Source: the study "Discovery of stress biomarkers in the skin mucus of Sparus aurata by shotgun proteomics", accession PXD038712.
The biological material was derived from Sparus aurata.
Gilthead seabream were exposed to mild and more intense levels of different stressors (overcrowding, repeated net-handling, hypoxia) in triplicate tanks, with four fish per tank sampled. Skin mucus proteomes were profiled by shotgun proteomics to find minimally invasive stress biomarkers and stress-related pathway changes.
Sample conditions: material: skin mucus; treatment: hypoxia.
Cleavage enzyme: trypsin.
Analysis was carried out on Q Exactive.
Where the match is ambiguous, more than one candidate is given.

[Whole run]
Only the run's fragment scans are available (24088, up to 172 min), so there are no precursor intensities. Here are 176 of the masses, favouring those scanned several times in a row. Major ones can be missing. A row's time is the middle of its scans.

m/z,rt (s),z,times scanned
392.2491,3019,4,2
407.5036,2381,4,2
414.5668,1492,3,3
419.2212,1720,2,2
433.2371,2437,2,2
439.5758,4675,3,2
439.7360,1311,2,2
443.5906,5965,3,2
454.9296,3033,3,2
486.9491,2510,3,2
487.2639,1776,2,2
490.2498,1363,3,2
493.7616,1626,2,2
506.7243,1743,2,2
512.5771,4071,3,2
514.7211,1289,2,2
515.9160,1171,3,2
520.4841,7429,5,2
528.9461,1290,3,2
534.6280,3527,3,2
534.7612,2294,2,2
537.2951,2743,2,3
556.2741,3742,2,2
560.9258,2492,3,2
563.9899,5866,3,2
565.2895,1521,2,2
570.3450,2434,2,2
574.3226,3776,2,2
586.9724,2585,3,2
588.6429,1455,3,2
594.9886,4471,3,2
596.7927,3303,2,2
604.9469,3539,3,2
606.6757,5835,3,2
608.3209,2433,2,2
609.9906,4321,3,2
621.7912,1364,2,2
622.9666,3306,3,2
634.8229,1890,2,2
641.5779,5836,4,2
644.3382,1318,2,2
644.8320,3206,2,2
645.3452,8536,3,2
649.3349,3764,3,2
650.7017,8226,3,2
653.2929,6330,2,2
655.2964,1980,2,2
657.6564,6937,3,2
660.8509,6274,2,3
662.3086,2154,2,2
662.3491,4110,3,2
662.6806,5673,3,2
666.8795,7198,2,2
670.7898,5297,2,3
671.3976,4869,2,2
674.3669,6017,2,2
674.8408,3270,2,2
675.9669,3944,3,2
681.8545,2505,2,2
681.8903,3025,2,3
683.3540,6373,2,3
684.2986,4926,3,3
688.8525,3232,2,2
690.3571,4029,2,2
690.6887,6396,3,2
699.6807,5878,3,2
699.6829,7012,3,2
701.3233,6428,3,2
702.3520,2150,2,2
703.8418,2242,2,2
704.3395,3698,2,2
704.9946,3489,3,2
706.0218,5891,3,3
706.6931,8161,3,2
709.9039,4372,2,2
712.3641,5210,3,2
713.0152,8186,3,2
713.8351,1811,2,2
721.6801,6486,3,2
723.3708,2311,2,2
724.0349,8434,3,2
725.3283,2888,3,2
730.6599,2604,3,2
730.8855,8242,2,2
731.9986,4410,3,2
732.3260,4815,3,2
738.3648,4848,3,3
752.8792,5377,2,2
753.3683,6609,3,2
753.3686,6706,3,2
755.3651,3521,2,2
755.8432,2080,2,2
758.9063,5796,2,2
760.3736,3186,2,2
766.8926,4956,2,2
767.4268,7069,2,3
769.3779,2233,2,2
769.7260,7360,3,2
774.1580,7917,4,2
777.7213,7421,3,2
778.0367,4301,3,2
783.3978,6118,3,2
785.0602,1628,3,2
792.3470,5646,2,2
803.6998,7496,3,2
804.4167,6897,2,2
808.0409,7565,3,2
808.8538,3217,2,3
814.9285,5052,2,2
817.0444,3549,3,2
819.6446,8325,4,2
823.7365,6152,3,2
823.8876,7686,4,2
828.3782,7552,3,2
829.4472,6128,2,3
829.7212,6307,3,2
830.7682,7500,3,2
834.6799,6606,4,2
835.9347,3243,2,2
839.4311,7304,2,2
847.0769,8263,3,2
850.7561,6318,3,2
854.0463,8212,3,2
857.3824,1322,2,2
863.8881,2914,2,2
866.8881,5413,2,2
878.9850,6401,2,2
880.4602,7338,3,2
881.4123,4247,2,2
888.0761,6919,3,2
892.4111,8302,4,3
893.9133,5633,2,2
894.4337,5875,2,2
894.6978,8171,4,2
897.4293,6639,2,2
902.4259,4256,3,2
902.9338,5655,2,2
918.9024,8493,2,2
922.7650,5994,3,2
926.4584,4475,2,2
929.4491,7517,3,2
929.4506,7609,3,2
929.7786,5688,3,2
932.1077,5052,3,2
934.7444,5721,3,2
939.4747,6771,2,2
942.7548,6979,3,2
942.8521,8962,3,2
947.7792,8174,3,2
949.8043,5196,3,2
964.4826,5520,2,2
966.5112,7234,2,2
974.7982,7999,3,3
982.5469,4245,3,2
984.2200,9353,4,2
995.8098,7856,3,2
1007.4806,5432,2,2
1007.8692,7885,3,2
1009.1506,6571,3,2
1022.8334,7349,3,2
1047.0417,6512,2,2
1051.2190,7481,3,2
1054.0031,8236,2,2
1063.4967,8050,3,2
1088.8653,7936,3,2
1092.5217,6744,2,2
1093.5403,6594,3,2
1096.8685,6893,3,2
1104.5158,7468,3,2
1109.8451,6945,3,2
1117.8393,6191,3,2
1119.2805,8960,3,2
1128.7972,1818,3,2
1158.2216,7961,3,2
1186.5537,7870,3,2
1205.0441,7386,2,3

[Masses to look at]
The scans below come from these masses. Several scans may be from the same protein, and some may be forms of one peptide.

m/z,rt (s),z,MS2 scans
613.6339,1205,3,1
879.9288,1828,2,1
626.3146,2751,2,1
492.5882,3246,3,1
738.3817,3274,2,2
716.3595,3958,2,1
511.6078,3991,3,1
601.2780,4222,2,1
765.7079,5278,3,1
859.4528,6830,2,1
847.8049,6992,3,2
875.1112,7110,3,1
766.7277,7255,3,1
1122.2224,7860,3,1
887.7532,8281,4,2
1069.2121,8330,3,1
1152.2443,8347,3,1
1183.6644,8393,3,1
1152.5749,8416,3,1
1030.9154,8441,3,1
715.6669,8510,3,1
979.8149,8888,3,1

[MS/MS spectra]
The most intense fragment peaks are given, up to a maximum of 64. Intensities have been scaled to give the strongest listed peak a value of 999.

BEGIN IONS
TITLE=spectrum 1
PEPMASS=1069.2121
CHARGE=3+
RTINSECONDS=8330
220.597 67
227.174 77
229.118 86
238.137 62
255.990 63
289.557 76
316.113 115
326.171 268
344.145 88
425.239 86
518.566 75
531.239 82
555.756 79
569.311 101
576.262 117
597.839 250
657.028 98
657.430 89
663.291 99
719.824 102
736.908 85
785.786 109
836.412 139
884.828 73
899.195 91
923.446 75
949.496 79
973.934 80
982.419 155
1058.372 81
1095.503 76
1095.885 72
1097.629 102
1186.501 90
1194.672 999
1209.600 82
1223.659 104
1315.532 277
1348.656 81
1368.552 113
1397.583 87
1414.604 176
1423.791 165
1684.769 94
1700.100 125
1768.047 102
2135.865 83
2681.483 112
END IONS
What each peak is: y6 = 657.430; y10 = 1097.629; y11 +P = 1194.672; y11 2+ = 597.839; b9 = 982.419; b10 +L = 1095.503; b13 2+ +LDD = 719.824; b15 +FV = 1684.769; int. VEP = 326.171; int. LDD = 344.145; int. VVEP = 425.239
Sequences that fit:
1) GLHSTNQDELLDDFVVVEPPVEDQGIIVK (90%)
From: Rho guanine nucleotide exchange factor (GEF) 16 (ARHGEF16, A0A671TJD4)

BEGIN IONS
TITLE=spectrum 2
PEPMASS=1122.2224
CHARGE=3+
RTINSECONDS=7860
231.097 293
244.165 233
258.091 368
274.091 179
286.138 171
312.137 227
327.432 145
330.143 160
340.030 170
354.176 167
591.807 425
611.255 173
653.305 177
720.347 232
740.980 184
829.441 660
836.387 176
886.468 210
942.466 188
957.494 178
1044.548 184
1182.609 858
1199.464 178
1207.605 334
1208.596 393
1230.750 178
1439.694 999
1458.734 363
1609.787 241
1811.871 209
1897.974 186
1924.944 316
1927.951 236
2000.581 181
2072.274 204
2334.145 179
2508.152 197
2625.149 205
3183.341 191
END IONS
What each peak is: y7 = 829.441; y8 +Q = 957.494; y10 +PQ = 1182.609; y10 2+ = 591.807; y12 +PC(cam) = 1439.694; y12 2+ = 720.347; y14 +GL = 1609.787; b9 = 1044.548; b10 +Y = 1207.605; b16 = 1811.871; b17 +L = 1924.944; y21-NH3 2+ = 1208.596; int. ET = 231.097; int. PC(cam) = 258.091; int. PQQ = 354.176; int. PC(cam)PQQ = 611.255
Sequences that fit:
1) FLEDVRNGIYPMTAFGLPC(cam)PQQPQQETVK via the M+1 peak (90%)
From: Nuclear receptor-binding protein (NRBP1, A0A671V3F5)

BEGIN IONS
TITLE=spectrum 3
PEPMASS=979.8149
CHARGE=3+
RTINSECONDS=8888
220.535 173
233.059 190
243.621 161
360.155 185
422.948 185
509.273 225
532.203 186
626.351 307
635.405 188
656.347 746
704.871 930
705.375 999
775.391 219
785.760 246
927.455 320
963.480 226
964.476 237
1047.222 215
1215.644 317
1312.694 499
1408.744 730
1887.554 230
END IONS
What each peak is: y6 = 775.391; y11 2+ = 656.347; y12 +P = 1408.744; y12 2+ = 704.871; b6 = 626.351; b8 +DW = 927.455; b5-H2O = 509.273; int. PFD = 360.155; int. PFDDG = 532.203; y12 2+ 13C = 705.375
Sequences that fit:
1) EGIQVVDWPFDDGAPPPTQIVDDWLK (60%)
From: Protein tyrosine phosphatase 4A2b (ptp4a2b, A0A671Y5U4), if the peptide is right

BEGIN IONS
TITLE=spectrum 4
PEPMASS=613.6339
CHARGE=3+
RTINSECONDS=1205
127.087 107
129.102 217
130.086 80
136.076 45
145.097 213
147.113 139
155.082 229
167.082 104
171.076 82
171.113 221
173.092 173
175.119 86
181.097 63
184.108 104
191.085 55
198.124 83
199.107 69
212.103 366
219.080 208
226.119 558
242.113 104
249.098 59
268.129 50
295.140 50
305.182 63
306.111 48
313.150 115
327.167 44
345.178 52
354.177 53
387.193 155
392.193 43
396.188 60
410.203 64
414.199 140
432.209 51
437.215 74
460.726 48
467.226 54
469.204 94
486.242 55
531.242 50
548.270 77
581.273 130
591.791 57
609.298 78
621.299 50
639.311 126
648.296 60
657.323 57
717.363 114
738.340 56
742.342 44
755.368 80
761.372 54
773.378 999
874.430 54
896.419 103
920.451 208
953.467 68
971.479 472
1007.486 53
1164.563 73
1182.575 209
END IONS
What each peak is: y1 +K = 147.113; y3 +GT = 305.182; y5 +QN(deam) = 548.270; y7 +PQ = 773.378; y7 2+ = 387.193; y8 +T = 874.430; y9 +P = 971.479; y9 2+ = 486.242; y11 +PN = 1182.575; y11 2+ = 591.791; b2 +AT = 173.092; b4 +AT = 345.178; b5 +S = 432.209; b7 +PQ = 657.323; y1-H2O = 129.102; y1-NH3 = 130.086; y5-NH3 = 531.242; y7-H2O = 755.368; y9-H2O = 953.467; y11-H2O = 1164.563; b2-H2O = 155.082; b3-H2O = 226.119; b4-H2O = 327.167; b5-H2O = 414.199; b7-H2O = 639.311; a2 = 145.097; int. PT-CO = 171.113; int. PT-H2O = 181.097; int. PN-CO = 184.108; int. PT = 199.107; int. PN = 212.103; int. SPQ-H2O = 295.140; int. SPQ = 313.150; int. PQQ = 354.177; int. SPQP = 410.203; int. PQPN = 437.215; int. PQQN(deam) = 469.204
Sequences that fit:
1) ATATSPQPNPTPQQN(deam)GTK (95%)
From: Translocase of outer mitochondrial membrane 34 (tomm34, A0A671URR4)

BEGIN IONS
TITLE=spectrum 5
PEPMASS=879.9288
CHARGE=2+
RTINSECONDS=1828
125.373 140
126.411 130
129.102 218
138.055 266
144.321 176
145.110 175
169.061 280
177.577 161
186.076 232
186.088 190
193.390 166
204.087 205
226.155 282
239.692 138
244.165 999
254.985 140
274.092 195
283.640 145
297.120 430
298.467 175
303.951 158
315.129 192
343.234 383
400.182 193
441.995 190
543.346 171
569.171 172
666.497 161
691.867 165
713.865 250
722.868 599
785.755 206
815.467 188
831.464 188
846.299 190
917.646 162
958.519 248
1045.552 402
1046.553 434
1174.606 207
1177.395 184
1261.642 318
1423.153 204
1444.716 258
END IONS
What each peak is: y2 +PK = 244.165; y3 +V = 343.234; y5 +TV = 543.346; y10 = 958.519; y11 +S = 1045.552; y15 = 1444.716; y15 2+ = 722.868; b3 +EGQ = 315.129; y1-H2O = 129.102; y2-H2O = 226.155; y15-H2O 2+ = 713.865; b2-H2O = 169.061; b3-H2O = 297.120; int. QPSS = 400.182; y11 13C = 1046.553
Sequences that fit:
1) EGQPSSQSGASAETVVPK (90%)
From: Protein phosphatase 1 regulatory subunit 37 (PPP1R37, A0A671W347)

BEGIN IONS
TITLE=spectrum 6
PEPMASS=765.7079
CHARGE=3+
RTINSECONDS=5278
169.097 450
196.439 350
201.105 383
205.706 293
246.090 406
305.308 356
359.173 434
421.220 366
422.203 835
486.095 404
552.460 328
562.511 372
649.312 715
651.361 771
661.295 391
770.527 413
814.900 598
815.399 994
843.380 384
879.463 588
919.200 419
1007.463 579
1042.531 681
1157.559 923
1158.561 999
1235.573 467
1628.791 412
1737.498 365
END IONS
What each peak is: y5 = 651.361; y7 +LD = 879.463; y8 +Y = 1042.531; y9 +D = 1157.559; y14 = 1628.791; y14 2+ = 814.900; b4-H2O = 421.220; b4-NH3 = 422.203; b6-H2O = 649.312; b10-H2O = 1007.463; b12-H2O = 1235.573; y14 2+ 13C = 815.399; y9 13C = 1158.561
Sequences that fit:
1) QPVNPMPSSSLDYLDNAYRK (90%)
From: N-acetylglucosamine-6-sulfatase (gnsb, A0A671YUG8)

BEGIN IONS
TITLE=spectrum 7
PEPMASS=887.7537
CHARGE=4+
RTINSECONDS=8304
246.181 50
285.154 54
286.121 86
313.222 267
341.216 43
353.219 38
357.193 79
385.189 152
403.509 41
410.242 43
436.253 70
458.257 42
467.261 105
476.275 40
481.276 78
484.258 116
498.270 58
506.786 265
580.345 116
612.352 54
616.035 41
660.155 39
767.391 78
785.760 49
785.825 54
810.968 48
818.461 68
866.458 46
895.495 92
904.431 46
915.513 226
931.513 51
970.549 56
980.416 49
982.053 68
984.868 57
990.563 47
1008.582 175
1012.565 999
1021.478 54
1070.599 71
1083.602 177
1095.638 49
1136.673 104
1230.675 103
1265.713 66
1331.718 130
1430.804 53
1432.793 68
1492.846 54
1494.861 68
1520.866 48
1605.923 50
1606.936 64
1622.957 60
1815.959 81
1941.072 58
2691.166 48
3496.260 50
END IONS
What each peak is: y2 +VK = 246.181; y4 +TE = 476.275; y7 +QLT = 818.461; y8 +P = 915.513; y8 2+ = 458.257; y9 +P = 1012.565; y9 2+ = 506.786; y10 +A = 1083.602; y11 +F = 1230.675; y12 +T = 1331.718; y13 +V = 1430.804; b4 = 341.216; b16 = 1492.846; b17 +L = 1605.923; y9-NH3 2+ = 498.270; b6-H2O = 481.276; b7-H2O = 580.345; b11-NH3 = 990.563; a4 = 313.222; int. GGIG = 285.154; int. PGM = 286.121; int. VPVG = 353.219; int. PGMV = 385.189; int. PPQL = 436.253; int. PGMVV = 484.258; b17 13C = 1606.936
Sequences that fit:
1) IGGIGTVPVGRVETGVLKPGMVVTFAPPQLTTEVK (90%)
From: Elongation factor 1-alpha (LOC115578802, A0A671YVJ2)

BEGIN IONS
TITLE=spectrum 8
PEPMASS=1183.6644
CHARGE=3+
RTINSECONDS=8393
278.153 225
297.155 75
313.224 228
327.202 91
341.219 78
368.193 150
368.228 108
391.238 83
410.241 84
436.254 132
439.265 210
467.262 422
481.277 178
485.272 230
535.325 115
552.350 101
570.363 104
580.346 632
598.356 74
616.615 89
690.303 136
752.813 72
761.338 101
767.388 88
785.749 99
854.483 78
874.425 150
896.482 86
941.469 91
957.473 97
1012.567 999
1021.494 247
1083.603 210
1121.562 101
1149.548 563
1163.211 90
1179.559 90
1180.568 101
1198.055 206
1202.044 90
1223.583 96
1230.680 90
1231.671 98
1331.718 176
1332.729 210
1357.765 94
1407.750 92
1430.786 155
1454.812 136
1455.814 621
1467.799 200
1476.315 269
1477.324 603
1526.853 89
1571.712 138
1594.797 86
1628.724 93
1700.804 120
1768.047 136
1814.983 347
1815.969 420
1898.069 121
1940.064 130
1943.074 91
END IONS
Relative to scan 7, this peptide measures about 0.99 Da heavier. The peaks in common include scan 7's b4, y9, y10, y11, y12 and y13.
What each peak is: y9 = 1012.567; y10 +A = 1083.603; y11 +F = 1230.680; y12 +T = 1331.718; y13 +V = 1430.786; y17 = 1814.983; y18 +K = 1943.074; y28 2+ = 1476.315; b4 = 341.219; b7 +GTV = 598.356; y28-NH3 2+ = 1467.799; b6-H2O = 481.277; b7-H2O = 580.346; b28-NH3 2+ = 1357.765; a4 = 313.224; a7 = 570.363; int. PPQL = 436.254; y12 13C = 1332.729
Sequences that fit:
1) IGGIGTVPVGR(cit)VETGVLKPGMVVTFAPPQLTTEVK (85%)
From: Elongation factor 1-alpha (LOC115578802, A0A671YVJ2)

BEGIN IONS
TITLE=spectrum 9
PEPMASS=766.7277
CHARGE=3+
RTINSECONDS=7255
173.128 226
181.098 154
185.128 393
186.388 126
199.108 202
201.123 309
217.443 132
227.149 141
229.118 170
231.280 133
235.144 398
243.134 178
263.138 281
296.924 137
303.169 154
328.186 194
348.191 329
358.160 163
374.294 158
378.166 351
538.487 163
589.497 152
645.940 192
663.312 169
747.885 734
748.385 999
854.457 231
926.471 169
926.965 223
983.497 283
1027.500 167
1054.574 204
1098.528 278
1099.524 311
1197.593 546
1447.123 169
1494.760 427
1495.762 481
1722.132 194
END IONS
What each peak is: y7 = 854.457; y8 +E = 983.497; y9 +D = 1098.528; y10 +V = 1197.593; y13 +PTV = 1494.760; y13 2+ = 747.885; b2 +AL = 185.128; b3 +Y = 348.191; int. VDL = 328.186; int. DLE = 358.160; int. YVD = 378.166; y13 2+ 13C = 748.385; y9 13C = 1099.524; y13 13C = 1495.762
Sequences that fit:
1) ALYVDLEPTVVDEVRTGMYK (90%)
From: Tubulin alpha chain (tuba5, A0A671U7Z7)

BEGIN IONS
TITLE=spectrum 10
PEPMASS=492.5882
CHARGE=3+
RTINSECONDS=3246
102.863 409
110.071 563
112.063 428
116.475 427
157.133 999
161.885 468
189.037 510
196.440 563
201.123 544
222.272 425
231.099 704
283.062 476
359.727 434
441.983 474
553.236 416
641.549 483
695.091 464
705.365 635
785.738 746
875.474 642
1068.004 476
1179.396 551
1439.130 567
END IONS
What each peak is: y5 = 705.365; y7 +GL = 875.474; a2 = 157.133
Sequences that fit:
1) ALTEADGLSWREK (60%)
From: Translocase of outer mitochondrial membrane 34 (tomm34, A0A671URR4), if the peptide is right

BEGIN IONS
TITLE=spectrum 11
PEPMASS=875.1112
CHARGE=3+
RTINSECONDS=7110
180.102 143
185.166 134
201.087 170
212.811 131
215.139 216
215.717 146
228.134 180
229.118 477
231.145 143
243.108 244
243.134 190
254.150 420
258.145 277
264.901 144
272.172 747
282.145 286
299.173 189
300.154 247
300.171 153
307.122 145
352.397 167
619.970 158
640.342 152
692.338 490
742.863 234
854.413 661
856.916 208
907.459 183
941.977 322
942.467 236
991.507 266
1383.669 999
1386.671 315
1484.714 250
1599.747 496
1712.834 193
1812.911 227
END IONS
What each peak is: y7 = 854.413; y12 = 1383.669; y12 2+ = 692.338; y13 +T = 1484.714; y13 2+ = 742.863; y14 +D = 1599.747; y15 +I = 1712.834; y15 2+ = 856.916; y17 2+ +AV = 941.977; y18 2+ +V = 991.507; b3-H2O = 254.150; int. QV = 228.134; int. ID = 229.118; int. GGQ = 243.108; int. TVG = 258.145; int. QVA = 299.173
Sequences that fit:
1) ATVGGQQVAVIDTPGLFDTRFGMDK (90%)
From: GTPase IMAP family member 7-like (LOC115591705, A0A671V9X4)

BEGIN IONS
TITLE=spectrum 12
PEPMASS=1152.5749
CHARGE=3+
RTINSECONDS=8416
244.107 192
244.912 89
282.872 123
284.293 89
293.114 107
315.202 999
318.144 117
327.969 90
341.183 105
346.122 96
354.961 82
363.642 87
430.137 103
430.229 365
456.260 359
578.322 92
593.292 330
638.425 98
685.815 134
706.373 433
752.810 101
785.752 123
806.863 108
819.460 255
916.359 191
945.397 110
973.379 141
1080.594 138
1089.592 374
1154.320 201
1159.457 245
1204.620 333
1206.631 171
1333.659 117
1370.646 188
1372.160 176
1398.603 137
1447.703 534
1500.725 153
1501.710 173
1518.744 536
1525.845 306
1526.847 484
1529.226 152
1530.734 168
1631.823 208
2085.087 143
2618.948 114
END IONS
What each peak is: y3 +PAK = 315.202; y4 +D = 430.229; y5 +Y = 593.292; y6 +L = 706.373; y7 +I = 819.460; y10 +GNV = 1089.592; y11 +N(deam) = 1204.620; y12 +E = 1333.659; y14 +GG = 1447.703; y15 +A = 1518.744; y16 +I = 1631.823; y21 = 2085.087; y30 2+ = 1500.725; y31 2+ +G = 1529.226; b4 = 456.260; b16 2+ = 806.863; y15-NH3 = 1501.710; int. WG = 244.107; int. GPY = 318.144; int. PSGV = 341.183
Sequences that fit:
1) LVWGPYGMDSGAHPSGVLIAGGEN(deam)GNVILYDPAK (90%)
From: Protein transport protein Sec31A (SEC31A, A0A671WPR0)

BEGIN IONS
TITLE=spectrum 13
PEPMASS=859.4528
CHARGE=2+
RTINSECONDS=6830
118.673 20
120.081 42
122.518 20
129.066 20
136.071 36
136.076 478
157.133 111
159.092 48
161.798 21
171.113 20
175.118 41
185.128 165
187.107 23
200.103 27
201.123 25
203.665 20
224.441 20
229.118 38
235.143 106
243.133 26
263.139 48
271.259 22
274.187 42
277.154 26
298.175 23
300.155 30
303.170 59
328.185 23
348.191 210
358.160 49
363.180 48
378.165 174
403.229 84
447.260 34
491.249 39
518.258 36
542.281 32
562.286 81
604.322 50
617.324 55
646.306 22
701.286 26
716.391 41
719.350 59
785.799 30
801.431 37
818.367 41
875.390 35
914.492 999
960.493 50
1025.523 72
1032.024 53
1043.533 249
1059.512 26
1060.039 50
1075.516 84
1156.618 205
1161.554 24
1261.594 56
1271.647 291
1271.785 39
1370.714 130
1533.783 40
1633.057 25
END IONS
Against scan 9, the neutral mass is about 580.27 Da lighter. The peaks in common include that scan's b2 and b3. Shifted by that mass: scan 9's y7 to 274.187 (y2 here), y8 to 403.229 (y3 here), y9 to 518.258 (y4 here), y10 to 617.324 (y5 here), y13 to 914.492 (y8 here).
What each peak is: y1 +R = 175.118; y2 +V = 274.187; y3 +E = 403.229; y4 +D = 518.258; y5 +V = 617.324; y6 +V = 716.391; y8 +PT = 914.492; y9 +E = 1043.533; y10 +L = 1156.618; y11 +D = 1271.647; y12 +V = 1370.714; y13 +Y = 1533.783; b2 +AL = 185.128; b3 +Y = 348.191; b4 +V = 447.260; b5 +D = 562.286; y9-H2O = 1025.523; a2 = 157.133; int. TV = 201.123; int. DL = 229.118; int. YV-CO = 235.143; int. LE = 243.133; int. YV = 263.139; int. LY = 277.154; int. PTV = 298.175; int. VDL = 328.185; int. DLE = 358.160; int. YVD = 378.165; int. LYVD = 491.249; immonium Y = 136.076
Sequences that fit:
1) ALYVDLEPTVVDEVR (99%)
From: Tubulin alpha chain (tuba5, A0A671U7Z7)

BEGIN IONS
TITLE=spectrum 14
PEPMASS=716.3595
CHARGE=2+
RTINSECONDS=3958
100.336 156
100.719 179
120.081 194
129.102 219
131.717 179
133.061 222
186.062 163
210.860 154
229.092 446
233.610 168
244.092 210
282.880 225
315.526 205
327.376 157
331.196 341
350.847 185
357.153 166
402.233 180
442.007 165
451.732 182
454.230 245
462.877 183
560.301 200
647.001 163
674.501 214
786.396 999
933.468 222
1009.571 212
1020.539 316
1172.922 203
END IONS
What each peak is: y3 +PSK = 331.196; y4 +A = 402.233; y6 +AS = 560.301; y8 +PE = 786.396; y9 +F = 933.468; a2 = 129.102; immonium F = 120.081
Sequences that fit:
1) VGDNLFPEASAPSK (90%)
From: Adenosine deaminase RNA specific (adar, A0A671WCS5)

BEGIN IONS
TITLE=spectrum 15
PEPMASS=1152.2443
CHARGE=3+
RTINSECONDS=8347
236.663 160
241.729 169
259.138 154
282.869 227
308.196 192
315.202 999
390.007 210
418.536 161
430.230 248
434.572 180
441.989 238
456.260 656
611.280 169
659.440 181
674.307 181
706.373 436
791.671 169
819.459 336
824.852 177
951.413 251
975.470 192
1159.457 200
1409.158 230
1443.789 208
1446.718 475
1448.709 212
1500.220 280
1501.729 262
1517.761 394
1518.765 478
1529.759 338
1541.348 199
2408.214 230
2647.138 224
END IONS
Relative to scan 12, this peptide measures about 0.99 Da lighter. Recurring here: scan 12's b4, y3, y4, y6 and y7. Shifted by that mass, divided by the ion's charge: that scan's y14 to 1446.718, y15 to 1517.761, y30 2+ to 1500.220.
What each peak is: y3 +PAK = 315.202; y4 +D = 430.230; y6 +LY = 706.373; y7 +I = 819.459; y14 = 1446.718; y15 +A = 1517.761; y30 2+ = 1500.220; b4 = 456.260; y15 13C = 1518.765
Sequences that fit:
1) LVWGPYGMDSGAHPSGVLIAGGENGNVILYDPAK (60%)
From: Protein transport protein Sec31A (SEC31A, A0A671WPR0), if the peptide is right

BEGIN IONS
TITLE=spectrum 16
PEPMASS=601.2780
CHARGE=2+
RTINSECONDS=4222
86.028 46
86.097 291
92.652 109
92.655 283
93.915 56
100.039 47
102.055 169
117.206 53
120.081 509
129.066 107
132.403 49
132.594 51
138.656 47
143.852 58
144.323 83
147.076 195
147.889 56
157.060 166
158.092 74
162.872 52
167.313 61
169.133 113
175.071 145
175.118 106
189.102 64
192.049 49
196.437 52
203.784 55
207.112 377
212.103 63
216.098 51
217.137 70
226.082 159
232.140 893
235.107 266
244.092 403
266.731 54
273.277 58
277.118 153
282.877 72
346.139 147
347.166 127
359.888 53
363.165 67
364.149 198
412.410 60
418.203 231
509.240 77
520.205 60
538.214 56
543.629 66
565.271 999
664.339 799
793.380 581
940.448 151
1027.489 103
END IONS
What each peak is: y1 +R = 175.118; y5 = 664.339; y8 +EAY = 1027.489; b2 +SS = 175.071; b5 +EAY = 538.214; y1-NH3 = 158.092; b2-H2O = 157.060; b5-H2O = 520.205; a2 = 147.076; int. EAY-H2O = 346.139; int. EAY = 364.149; immonium L/I = 86.097; immonium E = 102.055; immonium F = 120.081
Sequences that fit:
1) SSEAYDNFLR (90%)
From: Paired amphipathic helix protein Sin3a (SIN3A, A0A671TVZ1)

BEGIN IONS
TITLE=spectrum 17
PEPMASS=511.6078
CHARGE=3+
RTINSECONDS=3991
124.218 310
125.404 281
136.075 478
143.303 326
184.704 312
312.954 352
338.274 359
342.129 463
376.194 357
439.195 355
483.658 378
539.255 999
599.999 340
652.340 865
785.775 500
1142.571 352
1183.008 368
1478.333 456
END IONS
What each peak is: y3 +SNR = 376.194; y4 +Y = 539.255; y5 +L = 652.340; int. PED = 342.129; immonium Y = 136.075
Sequences that fit:
1) KNPEDLAILYSNR (90%)
From: Translocase of outer mitochondrial membrane 34 (tomm34, A0A671URR4)

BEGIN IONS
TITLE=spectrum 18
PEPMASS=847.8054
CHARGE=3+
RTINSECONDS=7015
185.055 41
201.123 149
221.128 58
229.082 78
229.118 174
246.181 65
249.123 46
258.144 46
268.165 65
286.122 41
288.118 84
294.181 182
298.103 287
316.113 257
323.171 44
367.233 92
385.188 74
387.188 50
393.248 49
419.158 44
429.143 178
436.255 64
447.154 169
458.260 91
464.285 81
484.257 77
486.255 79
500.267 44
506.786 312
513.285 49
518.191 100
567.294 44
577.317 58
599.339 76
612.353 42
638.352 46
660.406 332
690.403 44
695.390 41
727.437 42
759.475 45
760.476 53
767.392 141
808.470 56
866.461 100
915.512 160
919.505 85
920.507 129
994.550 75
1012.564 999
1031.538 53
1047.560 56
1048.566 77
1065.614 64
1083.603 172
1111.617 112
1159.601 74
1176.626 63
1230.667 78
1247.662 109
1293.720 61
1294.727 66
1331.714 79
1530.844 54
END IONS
Compared with scan 7, the neutral mass is about 1006.59 Da lighter. Shared peaks include scan 7's y2, y8, y8 2+, y10, y11 and y12. Shifted by that mass: that scan's b16 to 486.255 (b5 here), b17 to 599.339 (b6 here).
What each peak is: y2 +VK = 246.181; y5 +TTE = 577.317; y6 +L = 690.403; y8 +PQ = 915.512; y8 2+ = 458.260; y10 +AP = 1083.603; y11 +F = 1230.667; y12 +T = 1331.714; b2 +VE = 229.118; b4 +TG = 387.188; b5 +V = 486.255; b6 +L = 599.339; b7 +K = 727.437; b11 = 1111.617; b13-H2O = 1293.720; a2 = 201.123; int. TF-CO = 221.128; int. TF = 249.123; int. TGV = 258.144; int. PGM = 286.122; int. ETG = 288.118; int. PPQ = 323.171; int. PGMV = 385.188; int. PPQL = 436.255; int. PGMVV = 484.257; int. PPQLTT = 638.352; b13-H2O 13C = 1294.727
Sequences that fit:
1) VETGVLKPGMVVTFAPPQLTTEVK (99%)
From: Elongation factor 1-alpha (LOC115578802, A0A671YVJ2)

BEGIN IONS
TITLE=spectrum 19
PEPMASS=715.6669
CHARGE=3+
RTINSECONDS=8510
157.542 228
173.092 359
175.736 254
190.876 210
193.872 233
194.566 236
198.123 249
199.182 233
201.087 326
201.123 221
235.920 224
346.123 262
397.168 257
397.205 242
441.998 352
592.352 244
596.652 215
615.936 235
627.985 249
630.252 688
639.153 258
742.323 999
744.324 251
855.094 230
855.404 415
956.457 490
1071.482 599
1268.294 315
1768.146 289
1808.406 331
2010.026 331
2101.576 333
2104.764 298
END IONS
What each peak is: y3 +SYK = 397.205; y6 +SEE = 742.323; y7 +L = 855.404; y8 +T = 956.457; y9 +D = 1071.482; b2 +EA = 201.087; b6-H2O = 630.252; b7-NH3 = 744.324; a2 = 173.092; int. LS = 201.123; int. SEE = 346.123
Sequences that fit:
1) EAFDNAIAELDTLSEESYK (90%)
From: 14-3-3 protein epsilon (LOC115593449, A0A671W001)

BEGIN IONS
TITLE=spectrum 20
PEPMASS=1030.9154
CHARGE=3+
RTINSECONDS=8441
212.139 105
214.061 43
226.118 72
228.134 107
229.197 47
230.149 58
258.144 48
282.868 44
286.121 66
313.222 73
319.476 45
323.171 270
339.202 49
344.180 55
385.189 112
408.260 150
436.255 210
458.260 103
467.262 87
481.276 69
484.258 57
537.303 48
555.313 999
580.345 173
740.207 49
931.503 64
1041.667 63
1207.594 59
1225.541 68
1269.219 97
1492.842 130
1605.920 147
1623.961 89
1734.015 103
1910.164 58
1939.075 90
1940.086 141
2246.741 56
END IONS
Compared with scan 7, the neutral mass is about 457.26 Da lighter. Shared peaks include that scan's b16 and b17. Moved by the same mass: that scan's y8 to 458.260 (y4 here), y9 to 555.313 (y5 here).
What each peak is: y4 = 458.260; y5 +P = 555.313; b3 +IGG = 228.134; b16 = 1492.842; b17 +L = 1605.920; b18 +K = 1734.015; y3-NH3 = 344.180; y5-H2O = 537.303; b6-H2O = 481.276; b7-H2O = 580.345; int. PQ = 226.118; int. GTV = 258.144; int. PGM = 286.121; int. PPQ = 323.171; int. PQL = 339.202; int. PGMV = 385.189; int. PPQL = 436.255; int. PGMVV = 484.258
Sequences that fit:
1) IGGIGTVPVGRVETGVLKPGMVVTFAPPQLT (60%)
From: Elongation factor 1-alpha (LOC115578802, A0A671YVJ2), if the peptide is right

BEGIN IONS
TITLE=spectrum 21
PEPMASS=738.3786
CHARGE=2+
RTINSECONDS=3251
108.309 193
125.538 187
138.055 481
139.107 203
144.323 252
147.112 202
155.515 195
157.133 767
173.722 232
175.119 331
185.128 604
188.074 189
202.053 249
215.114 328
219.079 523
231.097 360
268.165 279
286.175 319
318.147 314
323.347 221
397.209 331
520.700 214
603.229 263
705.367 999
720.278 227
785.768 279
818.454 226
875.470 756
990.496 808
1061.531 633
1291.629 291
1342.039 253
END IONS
What each peak is: y1 +K = 147.112; y5 = 705.367; y6 +L = 818.454; y7 +G = 875.470; y8 +D = 990.496; y9 +A = 1061.531; y11 +TE = 1291.629; b2 +AL = 185.128; b3 +T = 286.175; b3-H2O = 268.165; b4-H2O = 397.209; a2 = 157.133; int. TE = 231.097
Sequences that fit:
1) ALTEADGLSWREK (99%)
From: Translocase of outer mitochondrial membrane 34 (tomm34, A0A671URR4)

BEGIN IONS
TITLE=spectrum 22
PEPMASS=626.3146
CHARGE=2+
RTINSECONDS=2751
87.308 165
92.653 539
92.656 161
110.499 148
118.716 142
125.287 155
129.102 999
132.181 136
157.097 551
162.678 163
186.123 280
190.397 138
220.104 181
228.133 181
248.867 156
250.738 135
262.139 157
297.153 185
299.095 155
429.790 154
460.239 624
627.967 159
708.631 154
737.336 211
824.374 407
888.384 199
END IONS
What each peak is: y2 +DK = 262.139; y4 +PT = 460.239; y6 +YN = 737.336; y7 +S = 824.374; b2 +GV = 157.097; b3 +A = 228.133; b4-H2O = 297.153; a2 = 129.102
Sequences that fit:
1) GVASLSYNPTDK (99%)
From: Olfactomedin-like (LOC115586035, A0A671WGU0)

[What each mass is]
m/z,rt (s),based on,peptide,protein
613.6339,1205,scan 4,ATATSPQPNPTPQQN(deam)GTK,tomm34
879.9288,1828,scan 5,EGQPSSQSGASAETVVPK,PPP1R37
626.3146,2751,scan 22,GVASLSYNPTDK,Olfactomedin-like (A0A671WGU0)
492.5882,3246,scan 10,ALTEADGLSWREK (uncertain),"tomm34, if the peptide is right"
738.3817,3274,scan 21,ALTEADGLSWREK,tomm34
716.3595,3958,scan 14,VGDNLFPEASAPSK,adar
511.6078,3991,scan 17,KNPEDLAILYSNR,tomm34
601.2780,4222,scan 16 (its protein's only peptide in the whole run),SSEAYDNFLR,SIN3A (rests on one peptide)
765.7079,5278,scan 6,QPVNPMPSSSLDYLDNAYRK,gnsb
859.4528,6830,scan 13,ALYVDLEPTVVDEVR,tuba5
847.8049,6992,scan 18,VETGVLKPGMVVTFAPPQLTTEVK,Elongation factor 1-alpha (A0A671YVJ2)
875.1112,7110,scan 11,ATVGGQQVAVIDTPGLFDTRFGMDK,GTPase IMAP family member 7-like (A0A671V9X4)
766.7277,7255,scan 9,ALYVDLEPTVVDEVRTGMYK,tuba5
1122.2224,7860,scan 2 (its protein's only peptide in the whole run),FLEDVRNGIYPMTAFGLPC(cam)PQQPQQETVK via the M+1 peak,NRBP1 (rests on one peptide)
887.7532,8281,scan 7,IGGIGTVPVGRVETGVLKPGMVVTFAPPQLTTEVK,Elongation factor 1-alpha (A0A671YVJ2)
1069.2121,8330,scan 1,GLHSTNQDELLDDFVVVEPPVEDQGIIVK,ARHGEF16
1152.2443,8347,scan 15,LVWGPYGMDSGAHPSGVLIAGGENGNVILYDPAK (uncertain),"SEC31A, if the peptide is right"
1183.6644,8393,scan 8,IGGIGTVPVGR(cit)VETGVLKPGMVVTFAPPQLTTEVK,Elongation factor 1-alpha (A0A671YVJ2)
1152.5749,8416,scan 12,LVWGPYGMDSGAHPSGVLIAGGEN(deam)GNVILYDPAK,SEC31A
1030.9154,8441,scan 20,IGGIGTVPVGRVETGVLKPGMVVTFAPPQLT (uncertain),"Elongation factor 1-alpha (A0A671YVJ2), if the peptide is right"
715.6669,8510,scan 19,EAFDNAIAELDTLSEESYK,14-3-3 protein epsilon (A0A671W001)
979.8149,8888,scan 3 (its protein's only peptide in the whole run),EGIQVVDWPFDDGAPPPTQIVDDWLK (uncertain),"ptp4a2b, if the peptide is right (rests on one peptide)"

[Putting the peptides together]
- Scans 4, 17 and 21: 3 peptides of Translocase of outer mitochondrial membrane 34 (tomm34, A0A671URR4). These scans cover residues 52-64, 138-150 and 169-186 of its 316 residues. Scan 10 may belong here too.
- Scans 7, 8 and 18: 2 peptides of Elongation factor 1-alpha (LOC115578802, A0A671YVJ2). These scans cover residues 256-290 of its 462 residues. Scan 20 may belong here too.
- Scans 9 and 13: 2 peptides of Tubulin alpha chain (tuba5, A0A671U7Z7). These scans cover residues 66-85 of its 450 residues.